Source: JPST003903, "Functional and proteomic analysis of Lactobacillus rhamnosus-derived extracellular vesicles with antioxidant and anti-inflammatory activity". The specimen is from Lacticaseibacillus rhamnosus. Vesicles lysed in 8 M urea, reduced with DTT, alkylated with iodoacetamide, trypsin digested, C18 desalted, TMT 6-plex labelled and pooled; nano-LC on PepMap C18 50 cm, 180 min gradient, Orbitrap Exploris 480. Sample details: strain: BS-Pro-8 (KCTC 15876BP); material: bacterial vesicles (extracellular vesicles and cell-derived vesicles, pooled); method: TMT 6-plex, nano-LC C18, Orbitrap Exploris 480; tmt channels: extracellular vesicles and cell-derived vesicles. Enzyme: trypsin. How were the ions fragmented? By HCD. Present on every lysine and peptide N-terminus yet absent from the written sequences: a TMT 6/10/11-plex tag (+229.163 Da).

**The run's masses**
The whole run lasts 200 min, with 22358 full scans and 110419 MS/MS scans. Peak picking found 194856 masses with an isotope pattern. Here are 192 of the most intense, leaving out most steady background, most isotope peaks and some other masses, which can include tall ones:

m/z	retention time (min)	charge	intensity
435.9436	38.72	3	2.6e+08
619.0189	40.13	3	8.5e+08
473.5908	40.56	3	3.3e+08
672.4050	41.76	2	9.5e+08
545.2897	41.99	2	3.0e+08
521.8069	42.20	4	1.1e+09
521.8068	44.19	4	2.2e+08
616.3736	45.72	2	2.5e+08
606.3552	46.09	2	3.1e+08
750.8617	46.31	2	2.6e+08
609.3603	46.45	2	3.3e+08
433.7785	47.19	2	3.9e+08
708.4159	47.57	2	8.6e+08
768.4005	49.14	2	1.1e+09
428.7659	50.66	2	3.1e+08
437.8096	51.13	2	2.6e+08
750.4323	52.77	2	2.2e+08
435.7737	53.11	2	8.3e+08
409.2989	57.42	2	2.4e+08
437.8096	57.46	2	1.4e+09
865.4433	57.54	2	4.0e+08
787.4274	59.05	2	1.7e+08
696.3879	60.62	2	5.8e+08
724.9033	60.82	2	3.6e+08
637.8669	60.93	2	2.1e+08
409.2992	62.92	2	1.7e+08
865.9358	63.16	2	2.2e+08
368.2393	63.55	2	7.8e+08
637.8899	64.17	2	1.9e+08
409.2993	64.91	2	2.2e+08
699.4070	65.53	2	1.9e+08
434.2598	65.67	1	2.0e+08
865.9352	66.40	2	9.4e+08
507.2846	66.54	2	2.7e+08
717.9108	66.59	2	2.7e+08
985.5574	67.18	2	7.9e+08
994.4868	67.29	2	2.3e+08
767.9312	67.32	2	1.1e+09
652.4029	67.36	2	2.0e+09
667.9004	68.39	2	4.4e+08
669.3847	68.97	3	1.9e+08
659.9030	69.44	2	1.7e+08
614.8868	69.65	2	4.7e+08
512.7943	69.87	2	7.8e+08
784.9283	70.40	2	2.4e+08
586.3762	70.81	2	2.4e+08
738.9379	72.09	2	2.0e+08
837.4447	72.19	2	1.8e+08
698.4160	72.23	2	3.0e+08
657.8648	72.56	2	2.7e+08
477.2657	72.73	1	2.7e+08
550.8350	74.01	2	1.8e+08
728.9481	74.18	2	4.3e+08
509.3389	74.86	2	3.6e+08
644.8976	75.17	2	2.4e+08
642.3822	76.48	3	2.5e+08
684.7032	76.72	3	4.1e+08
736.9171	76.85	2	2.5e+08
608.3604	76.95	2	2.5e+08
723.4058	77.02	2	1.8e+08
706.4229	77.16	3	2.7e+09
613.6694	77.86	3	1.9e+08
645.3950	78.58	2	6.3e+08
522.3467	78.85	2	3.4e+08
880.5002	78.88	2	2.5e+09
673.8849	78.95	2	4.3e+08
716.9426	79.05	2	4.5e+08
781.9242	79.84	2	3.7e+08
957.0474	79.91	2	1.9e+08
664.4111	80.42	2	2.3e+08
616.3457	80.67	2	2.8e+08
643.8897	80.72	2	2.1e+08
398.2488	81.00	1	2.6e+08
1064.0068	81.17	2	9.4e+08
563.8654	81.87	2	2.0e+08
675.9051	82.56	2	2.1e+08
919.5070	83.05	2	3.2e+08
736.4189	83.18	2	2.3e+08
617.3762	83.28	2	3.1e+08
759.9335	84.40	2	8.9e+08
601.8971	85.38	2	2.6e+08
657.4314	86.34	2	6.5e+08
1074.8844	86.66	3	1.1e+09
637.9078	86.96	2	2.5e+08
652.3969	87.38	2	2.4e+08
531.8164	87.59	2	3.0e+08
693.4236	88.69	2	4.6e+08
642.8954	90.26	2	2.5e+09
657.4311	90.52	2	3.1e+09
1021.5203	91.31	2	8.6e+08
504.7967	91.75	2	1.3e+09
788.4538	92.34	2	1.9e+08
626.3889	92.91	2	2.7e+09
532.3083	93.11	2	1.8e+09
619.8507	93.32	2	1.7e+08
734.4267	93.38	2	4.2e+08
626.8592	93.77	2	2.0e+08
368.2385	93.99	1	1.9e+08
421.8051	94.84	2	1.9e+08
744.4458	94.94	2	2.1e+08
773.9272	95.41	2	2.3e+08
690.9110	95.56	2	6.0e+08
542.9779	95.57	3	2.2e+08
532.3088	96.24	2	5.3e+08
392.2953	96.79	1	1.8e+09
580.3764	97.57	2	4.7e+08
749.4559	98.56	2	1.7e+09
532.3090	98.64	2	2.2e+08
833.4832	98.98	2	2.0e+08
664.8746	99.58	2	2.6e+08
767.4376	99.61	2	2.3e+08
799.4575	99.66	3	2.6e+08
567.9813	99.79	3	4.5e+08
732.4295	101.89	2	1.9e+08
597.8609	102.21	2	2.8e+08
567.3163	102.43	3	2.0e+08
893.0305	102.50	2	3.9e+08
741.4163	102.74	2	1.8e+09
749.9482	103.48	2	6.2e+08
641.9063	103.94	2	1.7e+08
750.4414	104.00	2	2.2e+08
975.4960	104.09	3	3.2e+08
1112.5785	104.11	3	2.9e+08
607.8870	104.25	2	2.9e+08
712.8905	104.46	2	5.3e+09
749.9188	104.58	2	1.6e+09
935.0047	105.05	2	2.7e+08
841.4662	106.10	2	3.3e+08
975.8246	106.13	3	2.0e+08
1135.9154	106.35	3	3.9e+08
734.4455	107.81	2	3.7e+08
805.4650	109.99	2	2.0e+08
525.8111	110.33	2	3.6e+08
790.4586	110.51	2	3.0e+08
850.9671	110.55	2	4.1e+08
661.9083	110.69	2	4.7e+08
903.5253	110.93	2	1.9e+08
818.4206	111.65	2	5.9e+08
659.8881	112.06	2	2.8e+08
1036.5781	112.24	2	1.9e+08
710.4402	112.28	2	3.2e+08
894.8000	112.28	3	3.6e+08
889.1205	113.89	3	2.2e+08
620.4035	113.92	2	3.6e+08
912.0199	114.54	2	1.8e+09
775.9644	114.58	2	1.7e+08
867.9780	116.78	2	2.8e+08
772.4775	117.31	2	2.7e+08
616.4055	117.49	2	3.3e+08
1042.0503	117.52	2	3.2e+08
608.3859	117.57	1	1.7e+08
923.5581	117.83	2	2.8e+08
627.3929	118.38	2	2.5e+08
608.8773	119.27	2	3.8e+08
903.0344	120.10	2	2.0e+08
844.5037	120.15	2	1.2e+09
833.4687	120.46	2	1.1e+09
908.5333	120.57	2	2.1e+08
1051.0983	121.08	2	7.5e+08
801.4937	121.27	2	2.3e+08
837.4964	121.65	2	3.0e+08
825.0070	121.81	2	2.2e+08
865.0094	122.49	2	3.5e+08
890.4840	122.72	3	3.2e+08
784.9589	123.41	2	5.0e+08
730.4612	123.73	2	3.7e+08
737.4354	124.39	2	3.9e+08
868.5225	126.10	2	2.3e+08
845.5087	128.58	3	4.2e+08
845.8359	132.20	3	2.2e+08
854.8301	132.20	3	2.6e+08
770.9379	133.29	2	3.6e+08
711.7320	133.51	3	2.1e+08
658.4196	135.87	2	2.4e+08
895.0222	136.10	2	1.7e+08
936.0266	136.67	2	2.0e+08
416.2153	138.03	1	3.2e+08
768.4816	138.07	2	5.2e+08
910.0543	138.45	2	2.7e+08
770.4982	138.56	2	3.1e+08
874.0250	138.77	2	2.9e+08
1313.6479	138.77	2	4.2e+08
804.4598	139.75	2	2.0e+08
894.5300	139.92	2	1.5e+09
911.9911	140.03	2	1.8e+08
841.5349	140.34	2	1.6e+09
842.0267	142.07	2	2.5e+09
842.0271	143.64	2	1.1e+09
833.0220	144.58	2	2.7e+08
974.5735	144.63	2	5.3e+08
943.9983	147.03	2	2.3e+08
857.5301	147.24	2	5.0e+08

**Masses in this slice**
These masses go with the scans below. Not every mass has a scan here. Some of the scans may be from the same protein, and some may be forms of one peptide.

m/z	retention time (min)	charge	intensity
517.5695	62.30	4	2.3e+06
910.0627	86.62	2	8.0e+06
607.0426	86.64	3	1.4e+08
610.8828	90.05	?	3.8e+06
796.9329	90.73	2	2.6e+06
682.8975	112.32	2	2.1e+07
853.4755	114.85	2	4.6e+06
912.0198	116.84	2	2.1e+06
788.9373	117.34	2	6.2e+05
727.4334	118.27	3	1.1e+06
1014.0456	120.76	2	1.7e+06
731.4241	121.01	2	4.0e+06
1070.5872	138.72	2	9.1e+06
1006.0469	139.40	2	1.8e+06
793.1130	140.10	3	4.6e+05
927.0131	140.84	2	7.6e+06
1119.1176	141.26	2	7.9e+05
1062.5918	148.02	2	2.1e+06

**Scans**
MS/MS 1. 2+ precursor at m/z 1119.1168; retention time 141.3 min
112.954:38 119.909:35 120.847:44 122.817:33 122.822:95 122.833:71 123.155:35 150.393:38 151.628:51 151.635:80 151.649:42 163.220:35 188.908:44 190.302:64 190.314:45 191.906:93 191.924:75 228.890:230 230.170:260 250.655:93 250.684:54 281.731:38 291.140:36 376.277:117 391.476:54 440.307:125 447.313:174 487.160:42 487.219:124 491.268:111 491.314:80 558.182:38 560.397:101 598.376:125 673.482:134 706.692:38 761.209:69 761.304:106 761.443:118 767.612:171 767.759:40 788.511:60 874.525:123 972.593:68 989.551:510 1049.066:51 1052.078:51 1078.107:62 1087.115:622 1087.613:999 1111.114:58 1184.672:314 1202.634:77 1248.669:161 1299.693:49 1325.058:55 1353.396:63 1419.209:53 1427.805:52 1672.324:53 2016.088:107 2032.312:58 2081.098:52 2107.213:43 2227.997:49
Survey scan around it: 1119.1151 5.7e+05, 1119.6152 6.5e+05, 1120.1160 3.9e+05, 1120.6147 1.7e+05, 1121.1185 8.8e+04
Peptide call: PLGTYLDPDM(ox)TDILAK
ID confidence: near certain
Close rivals: -
Protein: FAD-dependent oxidoreductase (E6L36_12780, A0A508YYN2)
Peak assignments: {"y1 +K": 376.277, "y2 +A": 447.313, "y3 +L": 560.397, "y4 +I": 673.482, "y5 +D": 788.511, "y9": 1248.669, "b2 +PL": 440.307, "b4 +GT": 598.376, "b5 +Y": 761.443, "b6 +L": 874.525, "b7 +D": 989.551, "y7-CH4SO": 972.593, "y8-CH4SO": 1087.613, "y9-CH4SO": 1184.672, "y10-CH4SO": 1299.693, "precursor-CH4SO 2+": 1087.115, "tag ion": 230.170}

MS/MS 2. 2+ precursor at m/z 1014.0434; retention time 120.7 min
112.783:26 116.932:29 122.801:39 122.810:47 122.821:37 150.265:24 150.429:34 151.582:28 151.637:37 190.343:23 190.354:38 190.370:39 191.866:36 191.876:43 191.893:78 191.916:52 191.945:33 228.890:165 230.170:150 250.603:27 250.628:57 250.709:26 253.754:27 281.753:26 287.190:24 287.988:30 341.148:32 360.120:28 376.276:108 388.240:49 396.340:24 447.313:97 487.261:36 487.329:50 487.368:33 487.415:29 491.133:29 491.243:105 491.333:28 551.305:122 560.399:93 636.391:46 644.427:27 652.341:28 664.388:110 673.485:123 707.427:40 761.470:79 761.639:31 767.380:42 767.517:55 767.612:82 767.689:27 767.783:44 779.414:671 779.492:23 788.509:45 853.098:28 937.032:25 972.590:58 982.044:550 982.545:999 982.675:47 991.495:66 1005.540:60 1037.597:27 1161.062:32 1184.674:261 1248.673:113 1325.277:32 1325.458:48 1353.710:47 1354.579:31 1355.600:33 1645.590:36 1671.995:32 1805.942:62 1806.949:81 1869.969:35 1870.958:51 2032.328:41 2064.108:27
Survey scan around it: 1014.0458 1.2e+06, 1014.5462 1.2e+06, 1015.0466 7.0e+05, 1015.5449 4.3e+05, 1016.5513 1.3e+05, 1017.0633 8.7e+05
Against scan 1, this peptide measures about 210.15 Da lighter. The peaks in common include that scan's y1, y2, y3, y4, y5 and y9. Shifted by that mass: that scan's b5 to 551.305 (b3 here), b6 to 664.388 (b4 here), b7 to 779.414 (b5 here).
Peptide call: GTYLDPDM(ox)TDILAK
ID confidence: near certain
Close rivals: -
Protein: FAD-dependent oxidoreductase (E6L36_12780, A0A508YYN2)
Peak assignments: {"y1 +K": 376.276, "y2 +A": 447.313, "y3 +L": 560.399, "y4 +I": 673.485, "y5 +D": 788.509, "y9": 1248.673, "b1 +G": 287.190, "b2 +T": 388.240, "b3 +Y": 551.305, "b4 +L": 664.388, "b5 +D": 779.414, "b7 +PD": 991.495, "y7-CH4SO": 972.590, "y9-CH4SO": 1184.674, "a4": 636.391, "precursor-CH4SO 2+": 982.044, "int. PDM(ox)": 360.120, "tag ion": 230.170, "precursor-CH4SO 2+ isotope": 982.545}

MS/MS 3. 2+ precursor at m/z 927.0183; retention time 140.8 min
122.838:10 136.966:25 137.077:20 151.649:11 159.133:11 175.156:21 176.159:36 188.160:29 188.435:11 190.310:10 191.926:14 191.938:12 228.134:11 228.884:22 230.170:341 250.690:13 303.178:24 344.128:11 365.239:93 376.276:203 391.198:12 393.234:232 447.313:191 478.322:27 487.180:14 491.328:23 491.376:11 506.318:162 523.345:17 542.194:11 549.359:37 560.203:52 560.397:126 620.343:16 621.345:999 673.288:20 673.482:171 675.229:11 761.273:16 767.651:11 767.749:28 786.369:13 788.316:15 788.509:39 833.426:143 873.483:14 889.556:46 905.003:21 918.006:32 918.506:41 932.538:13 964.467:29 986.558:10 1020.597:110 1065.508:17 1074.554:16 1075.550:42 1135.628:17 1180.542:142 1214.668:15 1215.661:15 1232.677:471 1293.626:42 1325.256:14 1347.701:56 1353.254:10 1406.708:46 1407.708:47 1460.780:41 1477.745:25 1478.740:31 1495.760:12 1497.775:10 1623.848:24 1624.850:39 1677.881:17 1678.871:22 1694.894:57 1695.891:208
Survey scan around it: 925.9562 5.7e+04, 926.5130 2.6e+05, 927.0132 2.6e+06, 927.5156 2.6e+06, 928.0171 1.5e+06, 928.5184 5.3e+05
Against scan 2, the neutral mass is about 174.05 Da lighter. Recurring here: scan 2's y1, y2, y3, y4 and y5.
Peptide call: YLDPDMTDILAK
ID confidence: very likely
Close rivals: -
Protein: FAD-dependent oxidoreductase (E6L36_12780, A0A508YYN2)
Peak assignments: {"y1 +K": 376.276, "y2 +A": 447.313, "y3 +L": 560.397, "y4 +I": 673.482, "y5 +D": 788.509, "y6 +T": 889.556, "y7 +M": 1020.597, "y8 +D": 1135.628, "y9 +P": 1232.677, "y10 +D": 1347.701, "y11 +L": 1460.780, "b1 +Y": 393.234, "b2 +L": 506.318, "b3 +D": 621.345, "b5 +PD": 833.426, "b6 +M": 964.467, "b7 +T": 1065.508, "b8 +D": 1180.542, "b9 +I": 1293.626, "b10 +L": 1406.708, "b11 +A": 1477.745, "y9-H2O": 1214.668, "y9-NH3": 1215.661, "a1": 365.239, "a2": 478.322, "precursor-H2O 2+": 918.006, "precursor-NH3 2+": 918.506, "int. PDM": 344.128, "int. PDMTD": 560.203, "int. PDMTDI": 673.288, "tag ion": 230.170, "b10 isotope": 1407.708, "b11 isotope": 1478.740}

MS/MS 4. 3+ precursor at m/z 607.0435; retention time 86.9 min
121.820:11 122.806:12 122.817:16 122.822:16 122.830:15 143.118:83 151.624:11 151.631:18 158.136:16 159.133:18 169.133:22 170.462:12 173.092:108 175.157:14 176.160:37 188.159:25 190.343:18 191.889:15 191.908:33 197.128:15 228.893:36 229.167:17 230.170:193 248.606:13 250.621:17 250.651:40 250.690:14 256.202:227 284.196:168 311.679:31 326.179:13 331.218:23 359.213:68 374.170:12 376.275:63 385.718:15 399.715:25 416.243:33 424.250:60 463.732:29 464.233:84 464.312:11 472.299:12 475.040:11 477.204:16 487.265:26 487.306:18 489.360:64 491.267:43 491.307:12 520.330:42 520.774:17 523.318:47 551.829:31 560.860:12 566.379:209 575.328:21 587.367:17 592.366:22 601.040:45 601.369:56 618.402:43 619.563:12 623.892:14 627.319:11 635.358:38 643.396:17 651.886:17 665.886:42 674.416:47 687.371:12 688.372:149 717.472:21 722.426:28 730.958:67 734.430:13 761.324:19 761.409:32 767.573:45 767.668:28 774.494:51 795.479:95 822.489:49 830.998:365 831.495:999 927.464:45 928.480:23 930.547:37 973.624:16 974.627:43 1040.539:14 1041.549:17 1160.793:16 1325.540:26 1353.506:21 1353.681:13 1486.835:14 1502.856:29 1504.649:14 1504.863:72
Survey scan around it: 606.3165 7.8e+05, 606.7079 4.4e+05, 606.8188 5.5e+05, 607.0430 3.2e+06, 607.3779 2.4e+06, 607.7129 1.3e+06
Peptide call: ELTDKGVELK
ID confidence: near certain
Close rivals: -
Protein: FAD-dependent oxidoreductase (E6L36_12780, A0A508YYN2)
Peak assignments: {"y1 +K": 376.275, "y2 +L": 489.360, "y3 +E": 618.402, "y4 +V": 717.472, "y5 +G": 774.494, "y6 2+ +K": 566.379, "y7 2+ +D": 623.892, "y8 2+ +T": 674.416, "y9 2+ +L": 730.958, "b1 +E": 359.213, "b2 +L": 472.299, "b4 +TD": 688.372, "b5 2+ +K": 523.318, "b6 2+ +G": 551.829, "b7 2+ +V": 601.369, "b8 2+ +E": 665.886, "b9 2+ +L": 722.426, "a1": 331.218, "precursor-H2O 3+": 601.040, "int. KGVE": 643.396, "tag ion": 230.170}

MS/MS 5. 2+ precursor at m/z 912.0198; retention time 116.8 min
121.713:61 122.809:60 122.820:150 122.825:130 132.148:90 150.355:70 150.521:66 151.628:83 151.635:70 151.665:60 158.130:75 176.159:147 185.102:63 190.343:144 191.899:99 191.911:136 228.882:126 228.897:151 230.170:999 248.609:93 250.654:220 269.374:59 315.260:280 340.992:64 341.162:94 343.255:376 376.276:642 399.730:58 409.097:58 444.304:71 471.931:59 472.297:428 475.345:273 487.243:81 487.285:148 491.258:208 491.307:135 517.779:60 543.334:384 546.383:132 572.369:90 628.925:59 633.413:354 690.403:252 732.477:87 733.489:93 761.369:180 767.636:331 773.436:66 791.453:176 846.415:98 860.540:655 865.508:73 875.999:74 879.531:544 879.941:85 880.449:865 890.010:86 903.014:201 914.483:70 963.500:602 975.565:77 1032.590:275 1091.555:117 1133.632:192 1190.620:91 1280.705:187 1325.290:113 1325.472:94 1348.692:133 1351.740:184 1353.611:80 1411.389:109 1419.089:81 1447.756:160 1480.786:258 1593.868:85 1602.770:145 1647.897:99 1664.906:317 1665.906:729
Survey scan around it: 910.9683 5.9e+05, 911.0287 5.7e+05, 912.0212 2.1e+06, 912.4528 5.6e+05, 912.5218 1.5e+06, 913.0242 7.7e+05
Peptide call: IEAFTGDGAVSAVK
ID confidence: near certain
Close rivals: -
Protein: FAD-dependent oxidoreductase (E6L36_12780, A0A508YYN2)
Peak assignments: {"y1 +K": 376.276, "y2 +V": 475.345, "y3 +A": 546.383, "y4 +S": 633.413, "y5 +V": 732.477, "y7 +GA": 860.540, "y8 +D": 975.565, "y9 +G": 1032.590, "y10 +T": 1133.632, "y11 +F": 1280.705, "y12 +A": 1351.740, "y13 +E": 1480.786, "b1 +I": 343.255, "b2 +E": 472.297, "b3 +A": 543.334, "b4 +F": 690.403, "b5 +T": 791.453, "b7 +GD": 963.500, "b9 +GA": 1091.555, "b10 +V": 1190.620, "b12 +SA": 1348.692, "b13 +V": 1447.756, "b5-H2O": 773.436, "a1": 315.260, "a2": 444.304, "precursor-H2O 2+": 903.014, "tag ion": 230.170}

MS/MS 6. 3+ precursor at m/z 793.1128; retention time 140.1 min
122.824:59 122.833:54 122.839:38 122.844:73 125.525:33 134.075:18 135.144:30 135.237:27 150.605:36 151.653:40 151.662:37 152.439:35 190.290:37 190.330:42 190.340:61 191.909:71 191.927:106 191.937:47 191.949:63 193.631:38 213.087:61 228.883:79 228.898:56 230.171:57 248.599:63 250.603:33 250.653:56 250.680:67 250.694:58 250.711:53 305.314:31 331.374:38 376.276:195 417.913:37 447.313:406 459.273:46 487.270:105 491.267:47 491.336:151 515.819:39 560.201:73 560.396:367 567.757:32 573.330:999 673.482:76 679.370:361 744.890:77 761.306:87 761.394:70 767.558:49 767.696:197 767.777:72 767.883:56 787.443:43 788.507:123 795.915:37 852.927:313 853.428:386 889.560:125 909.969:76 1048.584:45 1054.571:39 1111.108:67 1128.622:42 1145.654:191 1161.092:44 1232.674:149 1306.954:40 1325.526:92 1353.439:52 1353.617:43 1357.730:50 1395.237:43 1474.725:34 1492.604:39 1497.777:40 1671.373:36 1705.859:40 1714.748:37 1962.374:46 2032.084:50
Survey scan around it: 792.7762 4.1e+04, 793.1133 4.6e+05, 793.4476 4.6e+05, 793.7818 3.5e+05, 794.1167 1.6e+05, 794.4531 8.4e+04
Relative to scan 3, this peptide measures about 524.29 Da heavier. The peaks in common include scan 3's y1, y2, y3, y4, y5, y6 and y9. Shifted by that mass: scan 3's b3 to 1145.654 (b8 here), b5 to 1357.730 (b10 here).
Peptide call: RPLGTYLDPDMTDILAK
ID confidence: near certain
Close rivals: -
Protein: FAD-dependent oxidoreductase (E6L36_12780, A0A508YYN2)
Peak assignments: {"y1 +K": 376.276, "y2 +A": 447.313, "y3 +L": 560.396, "y4 +I": 673.482, "y5 +D": 788.507, "y6 +T": 889.560, "y9 +PDM": 1232.674, "b6 2+": 459.273, "b7 2+ +L": 515.819, "b8 +D": 1145.654, "b8 2+": 573.330, "b10 +PD": 1357.730, "b10 2+": 679.370, "b11 2+ +M": 744.890, "b13 2+ +TD": 852.927, "b8-NH3": 1128.622, "precursor-NH3 3+": 787.443, "int. DP": 213.087, "int. PDMTD": 560.201, "tag ion": 230.171, "b13 2+ isotope": 853.428}

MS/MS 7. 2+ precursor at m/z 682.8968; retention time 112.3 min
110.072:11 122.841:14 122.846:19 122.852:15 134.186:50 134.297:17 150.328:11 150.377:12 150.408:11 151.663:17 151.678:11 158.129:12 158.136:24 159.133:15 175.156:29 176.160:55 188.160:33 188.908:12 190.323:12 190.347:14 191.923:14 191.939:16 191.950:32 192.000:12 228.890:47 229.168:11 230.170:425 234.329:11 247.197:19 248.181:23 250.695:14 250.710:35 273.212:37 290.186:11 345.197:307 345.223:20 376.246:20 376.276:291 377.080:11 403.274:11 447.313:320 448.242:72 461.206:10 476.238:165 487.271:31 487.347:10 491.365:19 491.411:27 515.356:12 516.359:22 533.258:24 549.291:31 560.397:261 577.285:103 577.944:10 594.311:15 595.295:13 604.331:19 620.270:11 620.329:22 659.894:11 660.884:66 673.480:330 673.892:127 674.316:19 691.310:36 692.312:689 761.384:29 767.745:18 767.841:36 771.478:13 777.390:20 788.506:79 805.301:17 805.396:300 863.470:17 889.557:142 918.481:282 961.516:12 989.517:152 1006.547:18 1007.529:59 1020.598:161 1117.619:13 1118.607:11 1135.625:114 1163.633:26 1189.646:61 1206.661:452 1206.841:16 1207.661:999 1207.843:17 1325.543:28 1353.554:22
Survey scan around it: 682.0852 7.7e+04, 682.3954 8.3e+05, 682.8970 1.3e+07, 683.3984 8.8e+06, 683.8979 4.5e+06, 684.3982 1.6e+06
Compared with scan 3, this peptide measures about 488.24 Da lighter. Shared peaks include that scan's y1, y2, y3, y4, y5, y6 and y7. Moved by the same mass: scan 3's b8 to 692.312 (b4 here), b9 to 805.396 (b5 here), b10 to 918.481 (b6 here), b11 to 989.517 (b7 here).
Peptide call: DMTDILAK
ID confidence: near certain
Close rivals: -
Protein: FAD-dependent oxidoreductase (E6L36_12780, A0A508YYN2)
Peak assignments: {"y1 +K": 376.276, "y2 +A": 447.313, "y3 +L": 560.397, "y4 +I": 673.480, "y5 +D": 788.506, "y6 +T": 889.557, "y7 +M": 1020.598, "b1 +D": 345.197, "b2 +M": 476.238, "b3 +T": 577.285, "b4 +D": 692.312, "b5 +I": 805.396, "b6 +L": 918.481, "b7 +A": 989.517, "y5-NH3": 771.478, "a2": 448.242, "a3": 549.291, "a7": 961.516, "precursor-H2O 2+": 673.892, "int. MTDI": 461.206, "tag ion": 230.170}

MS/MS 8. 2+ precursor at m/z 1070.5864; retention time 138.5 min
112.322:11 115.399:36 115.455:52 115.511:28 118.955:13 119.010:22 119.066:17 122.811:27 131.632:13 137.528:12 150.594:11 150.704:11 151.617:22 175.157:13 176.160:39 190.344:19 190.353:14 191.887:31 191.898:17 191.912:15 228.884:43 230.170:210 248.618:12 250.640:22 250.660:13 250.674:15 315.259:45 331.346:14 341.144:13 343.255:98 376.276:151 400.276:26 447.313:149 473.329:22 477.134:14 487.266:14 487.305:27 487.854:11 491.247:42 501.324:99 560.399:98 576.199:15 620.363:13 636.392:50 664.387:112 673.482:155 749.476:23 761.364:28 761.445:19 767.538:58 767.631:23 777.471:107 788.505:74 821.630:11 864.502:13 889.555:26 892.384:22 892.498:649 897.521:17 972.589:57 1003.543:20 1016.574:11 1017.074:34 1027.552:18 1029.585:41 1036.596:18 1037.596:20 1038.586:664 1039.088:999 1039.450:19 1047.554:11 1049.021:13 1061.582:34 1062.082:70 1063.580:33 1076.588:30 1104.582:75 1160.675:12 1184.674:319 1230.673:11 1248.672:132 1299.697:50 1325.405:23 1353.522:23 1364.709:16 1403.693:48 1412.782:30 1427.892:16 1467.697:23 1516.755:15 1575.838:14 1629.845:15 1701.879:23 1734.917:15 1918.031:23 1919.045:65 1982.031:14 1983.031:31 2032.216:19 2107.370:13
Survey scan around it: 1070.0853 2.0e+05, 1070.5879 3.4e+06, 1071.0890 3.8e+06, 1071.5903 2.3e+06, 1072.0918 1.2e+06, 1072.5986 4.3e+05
Relative to scan 1, this peptide measures about 97.06 Da lighter. The peaks in common include that scan's y1, y2, y3, y4, y5 and y9. Moved by the same mass: that scan's b2 to 343.255 (b1 here), b4 to 501.324 (b3 here), b5 to 664.387 (b4 here), b6 to 777.471 (b5 here), b7 to 892.498 (b6 here).
Peptide call: LGTYLDPDM(ox)TDILAK
ID confidence: near certain
Close rivals: -
Protein: FAD-dependent oxidoreductase (E6L36_12780, A0A508YYN2)
Peak assignments: {"y1 +K": 376.276, "y2 +A": 447.313, "y3 +L": 560.399, "y4 +I": 673.482, "y5 +D": 788.505, "y6 +T": 889.555, "y7 +M(ox)": 1036.596, "y9 +PD": 1248.672, "b1 +L": 343.255, "b2 +G": 400.276, "b3 +T": 501.324, "b4 +Y": 664.387, "b5 +L": 777.471, "b6 +D": 892.498, "b8 +PD": 1104.582, "b11 +M(ox)TD": 1467.697, "y7-CH4SO": 972.589, "y9-CH4SO": 1184.674, "y9-H2O": 1230.673, "y10-CH4SO": 1299.697, "y11-CH4SO": 1412.782, "b11-CH4SO": 1403.693, "a1": 315.259, "a3": 473.329, "a4": 636.392, "a5": 749.476, "a6": 864.502, "a8": 1076.588, "precursor-CH4SO 2+": 1038.586, "precursor-H2O 2+": 1061.582, "precursor-NH3 2+": 1062.082, "int. PDM(ox)TD": 576.199, "tag ion": 230.170, "y7 isotope": 1037.596, "precursor-CH4SO 2+ isotope": 1039.088}

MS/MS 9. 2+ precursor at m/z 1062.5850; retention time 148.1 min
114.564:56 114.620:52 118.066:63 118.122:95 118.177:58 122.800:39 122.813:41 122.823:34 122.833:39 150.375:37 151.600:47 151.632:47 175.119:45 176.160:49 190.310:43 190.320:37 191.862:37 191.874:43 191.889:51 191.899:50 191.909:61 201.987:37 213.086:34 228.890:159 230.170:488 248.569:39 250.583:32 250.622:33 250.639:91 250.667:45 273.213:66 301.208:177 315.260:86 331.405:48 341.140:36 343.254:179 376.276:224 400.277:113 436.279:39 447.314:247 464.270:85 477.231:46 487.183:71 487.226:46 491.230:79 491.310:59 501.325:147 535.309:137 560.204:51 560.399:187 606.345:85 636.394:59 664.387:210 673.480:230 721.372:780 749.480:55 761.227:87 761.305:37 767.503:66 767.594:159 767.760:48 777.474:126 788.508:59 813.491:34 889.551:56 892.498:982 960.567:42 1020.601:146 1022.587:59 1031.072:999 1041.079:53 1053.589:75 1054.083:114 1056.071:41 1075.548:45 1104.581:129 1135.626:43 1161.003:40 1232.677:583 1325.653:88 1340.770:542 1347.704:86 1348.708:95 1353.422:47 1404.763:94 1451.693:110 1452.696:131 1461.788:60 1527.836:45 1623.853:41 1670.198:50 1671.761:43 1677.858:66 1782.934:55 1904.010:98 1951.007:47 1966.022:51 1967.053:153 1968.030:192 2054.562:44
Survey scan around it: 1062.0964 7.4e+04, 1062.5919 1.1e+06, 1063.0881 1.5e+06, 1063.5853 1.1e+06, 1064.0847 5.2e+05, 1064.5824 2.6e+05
Relative to scan 8, this peptide measures about 16.00 Da lighter. Shared peaks include scan 8's b6, b8, y1, y2, y3, y4, y5 and y6. Shifted by that mass: scan 8's b11 to 1451.693, y7 to 1020.601, y9 to 1232.677.
Peptide call: LGTYLDPDMTDILAK
ID confidence: near certain
Close rivals: -
Protein: FAD-dependent oxidoreductase (E6L36_12780, A0A508YYN2)
Peak assignments: {"y1 +K": 376.276, "y2 +A": 447.314, "y3 +L": 560.399, "y4 +I": 673.480, "y5 +D": 788.508, "y6 +T": 889.551, "y7 +M": 1020.601, "y8 +D": 1135.626, "y9 +P": 1232.677, "y10 +D": 1347.704, "y12 +YL": 1623.853, "b1 +L": 343.254, "b2 +G": 400.277, "b3 +T": 501.325, "b4 +Y": 664.387, "b5 +L": 777.474, "b6 +D": 892.498, "b8 +PD": 1104.581, "b11 +MTD": 1451.693, "b13 +IL": 1677.858, "a1": 315.260, "a4": 636.394, "a5": 749.480, "precursor-H2O 2+": 1053.589, "precursor-NH3 2+": 1054.083, "int. PDMTD": 560.204, "tag ion": 230.170, "y10 isotope": 1348.708, "b11 isotope": 1452.696}

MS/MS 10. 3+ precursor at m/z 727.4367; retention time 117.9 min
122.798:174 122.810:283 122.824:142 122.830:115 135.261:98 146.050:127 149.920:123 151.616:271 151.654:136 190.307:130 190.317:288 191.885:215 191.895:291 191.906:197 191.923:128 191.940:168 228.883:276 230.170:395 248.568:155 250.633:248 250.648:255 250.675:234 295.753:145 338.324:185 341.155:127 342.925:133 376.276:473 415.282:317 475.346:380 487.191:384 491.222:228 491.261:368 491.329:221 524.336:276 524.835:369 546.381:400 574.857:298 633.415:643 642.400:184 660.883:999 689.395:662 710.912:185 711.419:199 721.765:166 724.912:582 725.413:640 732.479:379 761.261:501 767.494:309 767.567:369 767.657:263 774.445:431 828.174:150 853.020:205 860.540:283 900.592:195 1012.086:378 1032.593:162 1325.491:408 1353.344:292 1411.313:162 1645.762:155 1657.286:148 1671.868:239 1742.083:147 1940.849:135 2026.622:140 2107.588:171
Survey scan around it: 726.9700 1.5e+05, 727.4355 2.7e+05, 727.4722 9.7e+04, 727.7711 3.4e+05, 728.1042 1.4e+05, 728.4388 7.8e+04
Relative to scan 5, the neutral mass is about 357.26 Da heavier. Shared peaks include scan 5's y1, y2, y3, y4, y5, y7 and y9. Moved by the same mass: that scan's b3 to 900.592 (b4 here).
Peptide call: KIEAFTGDGAVSAVK
ID confidence: near certain
Close rivals: -
Protein: FAD-dependent oxidoreductase (E6L36_12780, A0A508YYN2)
Peak assignments: {"y1 +K": 376.276, "y2 +V": 475.346, "y3 +A": 546.381, "y4 +S": 633.415, "y5 +V": 732.479, "y7 +GA": 860.540, "y9 +GD": 1032.593, "b3 2+ +KIE": 415.282, "b4 +A": 900.592, "b5 2+ +F": 524.336, "b6 2+ +T": 574.857, "b8 2+ +GD": 660.883, "b9 2+ +G": 689.395, "b10 2+ +A": 724.912, "b11 2+ +V": 774.445, "precursor-NH3 3+": 721.765, "tag ion": 230.170, "b10 2+ isotope": 725.413}

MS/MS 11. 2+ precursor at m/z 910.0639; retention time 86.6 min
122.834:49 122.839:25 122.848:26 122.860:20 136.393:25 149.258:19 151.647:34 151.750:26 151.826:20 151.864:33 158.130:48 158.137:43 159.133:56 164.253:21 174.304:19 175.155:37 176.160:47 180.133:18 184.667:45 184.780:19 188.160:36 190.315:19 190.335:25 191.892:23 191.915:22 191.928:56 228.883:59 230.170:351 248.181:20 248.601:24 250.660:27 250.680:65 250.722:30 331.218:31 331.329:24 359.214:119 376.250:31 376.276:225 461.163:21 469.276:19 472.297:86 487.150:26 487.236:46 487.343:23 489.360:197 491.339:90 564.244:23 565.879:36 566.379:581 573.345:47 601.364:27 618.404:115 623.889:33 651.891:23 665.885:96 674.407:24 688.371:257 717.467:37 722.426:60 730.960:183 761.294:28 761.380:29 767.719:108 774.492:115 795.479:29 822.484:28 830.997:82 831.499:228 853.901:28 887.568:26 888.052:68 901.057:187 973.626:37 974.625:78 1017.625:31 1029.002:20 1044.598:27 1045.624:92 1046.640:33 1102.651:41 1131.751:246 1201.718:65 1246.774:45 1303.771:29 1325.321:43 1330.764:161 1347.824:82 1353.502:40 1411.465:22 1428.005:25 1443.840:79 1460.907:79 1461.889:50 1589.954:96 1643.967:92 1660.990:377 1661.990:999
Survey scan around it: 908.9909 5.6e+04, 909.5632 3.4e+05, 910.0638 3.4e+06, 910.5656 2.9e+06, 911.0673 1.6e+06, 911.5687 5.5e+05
The same neutral mass as scan 4, in a different charge state and at about the same time. Shared peaks include scan 4's y1, y2, y3, y4, y5, y6 2+, y7 2+ and y9 2+.
Peptide call: ELTDKGVELK
ID confidence: near certain
Close rivals: -
Protein: FAD-dependent oxidoreductase (E6L36_12780, A0A508YYN2)
Peak assignments: {"y1 +K": 376.276, "y2 +L": 489.360, "y3 +E": 618.404, "y4 +V": 717.467, "y5 +G": 774.492, "y6 +K": 1131.751, "y6 2+": 566.379, "y7 +D": 1246.774, "y7 2+": 623.889, "y8 +T": 1347.824, "y9 +L": 1460.907, "y9 2+": 730.960, "b1 +E": 359.214, "b2 +L": 472.297, "b3 +T": 573.345, "b4 +D": 688.371, "b5 +K": 1045.624, "b6 +G": 1102.651, "b7 +V": 1201.718, "b7 2+": 601.364, "b8 +E": 1330.764, "b8 2+": 665.885, "b9 +L": 1443.840, "b9 2+": 722.426, "a1": 331.218, "precursor-H2O 2+": 901.057, "tag ion": 230.170}

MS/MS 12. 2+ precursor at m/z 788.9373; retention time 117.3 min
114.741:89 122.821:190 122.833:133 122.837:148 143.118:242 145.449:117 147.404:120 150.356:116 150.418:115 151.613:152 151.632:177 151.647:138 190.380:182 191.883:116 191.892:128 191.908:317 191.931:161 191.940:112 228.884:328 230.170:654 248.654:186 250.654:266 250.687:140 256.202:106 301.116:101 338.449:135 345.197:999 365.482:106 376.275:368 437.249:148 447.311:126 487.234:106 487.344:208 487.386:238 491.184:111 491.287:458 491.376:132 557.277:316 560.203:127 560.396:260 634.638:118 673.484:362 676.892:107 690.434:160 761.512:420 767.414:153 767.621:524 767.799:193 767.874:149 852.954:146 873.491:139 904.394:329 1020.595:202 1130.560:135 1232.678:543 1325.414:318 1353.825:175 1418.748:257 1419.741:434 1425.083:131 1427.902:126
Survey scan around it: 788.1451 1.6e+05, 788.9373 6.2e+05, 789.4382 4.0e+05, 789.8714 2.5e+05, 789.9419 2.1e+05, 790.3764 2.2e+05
Compared with scan 7, this peptide measures about 212.08 Da heavier. The peaks in common include that scan's b1, y1, y2, y3, y4 and y7. Moved by the same mass: that scan's b4 to 904.394 (b6 here), b6 to 1130.560 (b8 here).
Peptide call: DPDMTDILAK
ID confidence: near certain
Close rivals: -
Protein: FAD-dependent oxidoreductase (E6L36_12780, A0A508YYN2)
Peak assignments: {"y1 +K": 376.275, "y2 +A": 447.311, "y3 +L": 560.396, "y4 +I": 673.484, "y7 +MTD": 1020.595, "y9 +PD": 1232.678, "b1 +D": 345.197, "b3 +PD": 557.277, "b6 +MTD": 904.394, "b8 +IL": 1130.560, "int. PDMTD": 560.203, "tag ion": 230.170}

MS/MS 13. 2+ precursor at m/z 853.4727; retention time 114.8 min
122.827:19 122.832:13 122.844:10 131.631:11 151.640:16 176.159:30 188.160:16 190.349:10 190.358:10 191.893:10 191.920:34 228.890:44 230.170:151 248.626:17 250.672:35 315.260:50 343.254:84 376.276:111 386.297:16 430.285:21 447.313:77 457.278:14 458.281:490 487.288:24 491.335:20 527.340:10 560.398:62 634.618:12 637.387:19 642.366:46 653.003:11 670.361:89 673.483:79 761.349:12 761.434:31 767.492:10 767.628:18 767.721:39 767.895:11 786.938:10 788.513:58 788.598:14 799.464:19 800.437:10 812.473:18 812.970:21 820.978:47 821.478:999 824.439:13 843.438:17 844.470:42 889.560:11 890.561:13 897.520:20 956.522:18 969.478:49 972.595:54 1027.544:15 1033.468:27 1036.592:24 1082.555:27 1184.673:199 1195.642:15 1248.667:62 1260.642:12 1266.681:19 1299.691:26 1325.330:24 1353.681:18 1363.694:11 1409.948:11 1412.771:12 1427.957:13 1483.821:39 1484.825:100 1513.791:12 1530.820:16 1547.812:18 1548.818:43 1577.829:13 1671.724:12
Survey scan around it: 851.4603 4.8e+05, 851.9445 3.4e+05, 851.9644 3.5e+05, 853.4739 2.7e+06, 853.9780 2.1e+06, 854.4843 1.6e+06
Compared with scan 2, this peptide measures about 321.14 Da lighter. Shared peaks include scan 2's y1, y2, y3, y4, y5 and y9. Shifted by that mass: that scan's b4 to 343.254 (b1 here), b5 to 458.281 (b2 here), b7 to 670.361 (b4 here).
Peptide call: LDPDM(ox)TDILAK
ID confidence: near certain
Close rivals: -
Protein: FAD-dependent oxidoreductase (E6L36_12780, A0A508YYN2)
Peak assignments: {"y1 +K": 376.276, "y2 +A": 447.313, "y3 +L": 560.398, "y4 +I": 673.483, "y5 +D": 788.513, "y6 +T": 889.560, "y7 +M(ox)": 1036.592, "y9 +PD": 1248.667, "y10 +D": 1363.694, "b1 +L": 343.254, "b2 +D": 458.281, "b4 +PD": 670.361, "b7 +M(ox)TD": 1033.468, "y7-CH4SO": 972.595, "y9-CH4SO": 1184.673, "b7-CH4SO": 969.478, "b8-CH4SO": 1082.555, "b9-CH4SO": 1195.642, "b10-CH4SO": 1266.681, "a1": 315.260, "a2": 430.285, "a3": 527.340, "a4": 642.366, "precursor-CH4SO 2+": 821.478, "precursor-H2O 2+": 844.470, "tag ion": 230.170}

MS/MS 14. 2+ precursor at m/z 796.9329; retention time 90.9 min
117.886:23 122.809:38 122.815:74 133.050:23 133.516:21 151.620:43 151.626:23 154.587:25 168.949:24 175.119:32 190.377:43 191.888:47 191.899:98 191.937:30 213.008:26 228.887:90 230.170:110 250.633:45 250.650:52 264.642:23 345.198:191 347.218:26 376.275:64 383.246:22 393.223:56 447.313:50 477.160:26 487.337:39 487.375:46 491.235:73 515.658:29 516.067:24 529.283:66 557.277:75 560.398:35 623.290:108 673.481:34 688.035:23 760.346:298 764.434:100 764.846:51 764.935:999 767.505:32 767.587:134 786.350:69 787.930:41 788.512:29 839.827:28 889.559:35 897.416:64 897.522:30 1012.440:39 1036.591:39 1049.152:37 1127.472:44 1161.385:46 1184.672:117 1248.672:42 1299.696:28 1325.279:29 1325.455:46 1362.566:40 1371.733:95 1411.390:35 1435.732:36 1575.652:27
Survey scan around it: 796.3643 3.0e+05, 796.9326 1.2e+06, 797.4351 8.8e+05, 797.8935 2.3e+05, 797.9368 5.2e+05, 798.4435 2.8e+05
Against scan 12, this peptide measures about 15.99 Da heavier. Recurring here: scan 12's b1, b3, y1, y2, y3 and y4. Shifted by that mass: scan 12's y7 to 1036.591, y9 to 1248.672.
Peptide call: DPDM(ox)TDILAK
ID confidence: near certain
Close rivals: -
Protein: FAD-dependent oxidoreductase (E6L36_12780, A0A508YYN2)
Peak assignments: {"y1 +K": 376.275, "y2 +A": 447.313, "y3 +L": 560.398, "y4 +I": 673.481, "y5 +D": 788.512, "y6 +T": 889.559, "y7 +M(ox)": 1036.591, "y9 +PD": 1248.672, "b1 +D": 345.198, "b3 +PD": 557.277, "y9-CH4SO": 1184.672, "a3": 529.283, "precursor-CH4SO 2+": 764.935, "precursor-H2O 2+": 787.930, "tag ion": 230.170}

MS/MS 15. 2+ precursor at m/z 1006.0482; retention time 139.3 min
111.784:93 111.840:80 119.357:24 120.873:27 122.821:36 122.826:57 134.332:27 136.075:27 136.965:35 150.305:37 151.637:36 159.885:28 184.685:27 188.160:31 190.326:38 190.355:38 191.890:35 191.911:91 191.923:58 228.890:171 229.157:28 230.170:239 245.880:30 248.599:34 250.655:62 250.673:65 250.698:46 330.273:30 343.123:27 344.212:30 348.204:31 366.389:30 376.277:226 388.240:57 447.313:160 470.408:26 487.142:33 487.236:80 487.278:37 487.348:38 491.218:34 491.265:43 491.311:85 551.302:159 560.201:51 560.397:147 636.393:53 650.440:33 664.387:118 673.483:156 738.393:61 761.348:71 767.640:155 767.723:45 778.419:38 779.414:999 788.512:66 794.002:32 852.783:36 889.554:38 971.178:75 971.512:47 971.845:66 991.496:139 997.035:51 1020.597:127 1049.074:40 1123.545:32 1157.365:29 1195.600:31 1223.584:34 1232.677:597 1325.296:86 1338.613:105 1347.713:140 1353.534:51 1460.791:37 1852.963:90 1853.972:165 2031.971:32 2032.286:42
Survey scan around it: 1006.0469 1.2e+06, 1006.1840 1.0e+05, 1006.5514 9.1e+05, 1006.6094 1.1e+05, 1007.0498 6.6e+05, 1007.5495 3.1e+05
Relative to scan 2, the neutral mass is about 15.99 Da lighter. The peaks in common include that scan's b4, b5, b7, y1, y2, y3, y4 and y5. Shifted by that mass: scan 2's y9 to 1232.677.
Peptide call: GTYLDPDMTDILAK
ID confidence: near certain
Close rivals: -
Protein: FAD-dependent oxidoreductase (E6L36_12780, A0A508YYN2)
Peak assignments: {"y1 +K": 376.277, "y2 +A": 447.313, "y3 +L": 560.397, "y4 +I": 673.483, "y5 +D": 788.512, "y6 +T": 889.554, "y7 +M": 1020.597, "y9 +PD": 1232.677, "y10 +D": 1347.713, "y11 +L": 1460.791, "b2 +GT": 388.240, "b3 +Y": 551.302, "b4 +L": 664.387, "b5 +D": 779.414, "b7 +PD": 991.496, "b9 +MT": 1223.584, "b10 +D": 1338.613, "a4": 636.393, "precursor-H2O 2+": 997.035, "int. PDMTD": 560.201, "immonium Y": 136.075, "tag ion": 230.170}

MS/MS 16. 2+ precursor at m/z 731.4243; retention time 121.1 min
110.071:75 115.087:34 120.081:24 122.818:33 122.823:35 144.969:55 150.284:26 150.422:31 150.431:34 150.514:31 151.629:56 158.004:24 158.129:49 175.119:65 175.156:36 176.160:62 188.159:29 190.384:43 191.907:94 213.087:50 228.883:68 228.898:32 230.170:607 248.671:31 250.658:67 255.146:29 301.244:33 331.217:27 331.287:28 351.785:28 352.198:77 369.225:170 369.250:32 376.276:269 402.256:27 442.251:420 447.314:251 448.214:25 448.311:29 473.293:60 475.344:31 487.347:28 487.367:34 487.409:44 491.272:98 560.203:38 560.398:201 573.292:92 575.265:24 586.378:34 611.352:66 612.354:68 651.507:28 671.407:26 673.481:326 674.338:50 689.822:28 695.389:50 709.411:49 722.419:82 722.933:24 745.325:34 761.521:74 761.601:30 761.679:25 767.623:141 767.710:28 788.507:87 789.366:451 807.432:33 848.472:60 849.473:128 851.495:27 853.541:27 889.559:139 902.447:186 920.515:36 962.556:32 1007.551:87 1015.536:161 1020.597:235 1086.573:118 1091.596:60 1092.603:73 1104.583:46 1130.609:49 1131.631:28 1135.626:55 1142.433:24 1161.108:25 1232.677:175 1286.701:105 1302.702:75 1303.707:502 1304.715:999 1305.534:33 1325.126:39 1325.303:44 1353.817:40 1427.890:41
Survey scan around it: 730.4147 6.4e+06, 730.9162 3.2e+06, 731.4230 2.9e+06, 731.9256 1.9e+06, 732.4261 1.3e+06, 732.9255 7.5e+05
Against scan 7, this peptide measures about 97.06 Da heavier. The peaks in common include scan 7's y1, y2, y3, y4, y5, y6 and y7. Shifted by that mass: scan 7's b1 to 442.251 (b2 here), b2 to 573.292 (b3 here), b3 to 674.338 (b4 here), b4 to 789.366 (b5 here), b5 to 902.447 (b6 here).
Peptide call: PDMTDILAK
ID confidence: near certain
Close rivals: -
Protein: FAD-dependent oxidoreductase (E6L36_12780, A0A508YYN2)
Peak assignments: {"y1 +K": 376.276, "y2 +A": 447.314, "y3 +L": 560.398, "y4 +I": 673.481, "y5 +D": 788.507, "y6 +T": 889.559, "y7 +M": 1020.597, "y8 +D": 1135.626, "b2 +PD": 442.251, "b3 +M": 573.292, "b4 +T": 674.338, "b5 +D": 789.366, "b6 +I": 902.447, "b7 +L": 1015.536, "b8 +A": 1086.573, "precursor-H2O 2+": 722.419, "tag ion": 230.170}

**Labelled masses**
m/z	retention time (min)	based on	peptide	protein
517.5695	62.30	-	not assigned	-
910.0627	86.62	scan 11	ELTDKGVELK	FAD-dependent oxidoreductase (A0A508YYN2)
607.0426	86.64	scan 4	ELTDKGVELK	FAD-dependent oxidoreductase (A0A508YYN2)
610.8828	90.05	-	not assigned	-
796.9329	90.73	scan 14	DPDM(ox)TDILAK	FAD-dependent oxidoreductase (A0A508YYN2)
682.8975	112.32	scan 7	DMTDILAK	FAD-dependent oxidoreductase (A0A508YYN2)
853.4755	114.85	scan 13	LDPDM(ox)TDILAK	FAD-dependent oxidoreductase (A0A508YYN2)
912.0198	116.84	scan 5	IEAFTGDGAVSAVK	FAD-dependent oxidoreductase (A0A508YYN2)
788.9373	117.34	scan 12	DPDMTDILAK	FAD-dependent oxidoreductase (A0A508YYN2)
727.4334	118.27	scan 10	KIEAFTGDGAVSAVK	FAD-dependent oxidoreductase (A0A508YYN2)
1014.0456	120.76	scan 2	GTYLDPDM(ox)TDILAK	FAD-dependent oxidoreductase (A0A508YYN2)
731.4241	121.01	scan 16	PDMTDILAK	FAD-dependent oxidoreductase (A0A508YYN2)
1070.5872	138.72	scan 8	LGTYLDPDM(ox)TDILAK	FAD-dependent oxidoreductase (A0A508YYN2)
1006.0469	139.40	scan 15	GTYLDPDMTDILAK	FAD-dependent oxidoreductase (A0A508YYN2)
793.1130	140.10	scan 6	RPLGTYLDPDMTDILAK	FAD-dependent oxidoreductase (A0A508YYN2)
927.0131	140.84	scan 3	YLDPDMTDILAK	FAD-dependent oxidoreductase (A0A508YYN2)
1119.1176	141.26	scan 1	PLGTYLDPDM(ox)TDILAK	FAD-dependent oxidoreductase (A0A508YYN2)
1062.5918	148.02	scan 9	LGTYLDPDMTDILAK	FAD-dependent oxidoreductase (A0A508YYN2)

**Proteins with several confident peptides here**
- Scans 1, 2, 3, 4, 5, 6, 7, 8, 9, 10, 11, 12, 13, 14, 15 and 16: 12 peptides of FAD-dependent oxidoreductase (E6L36_12780, A0A508YYN2). These scans cover residues 186-212 and 216-230 of its 456 residues.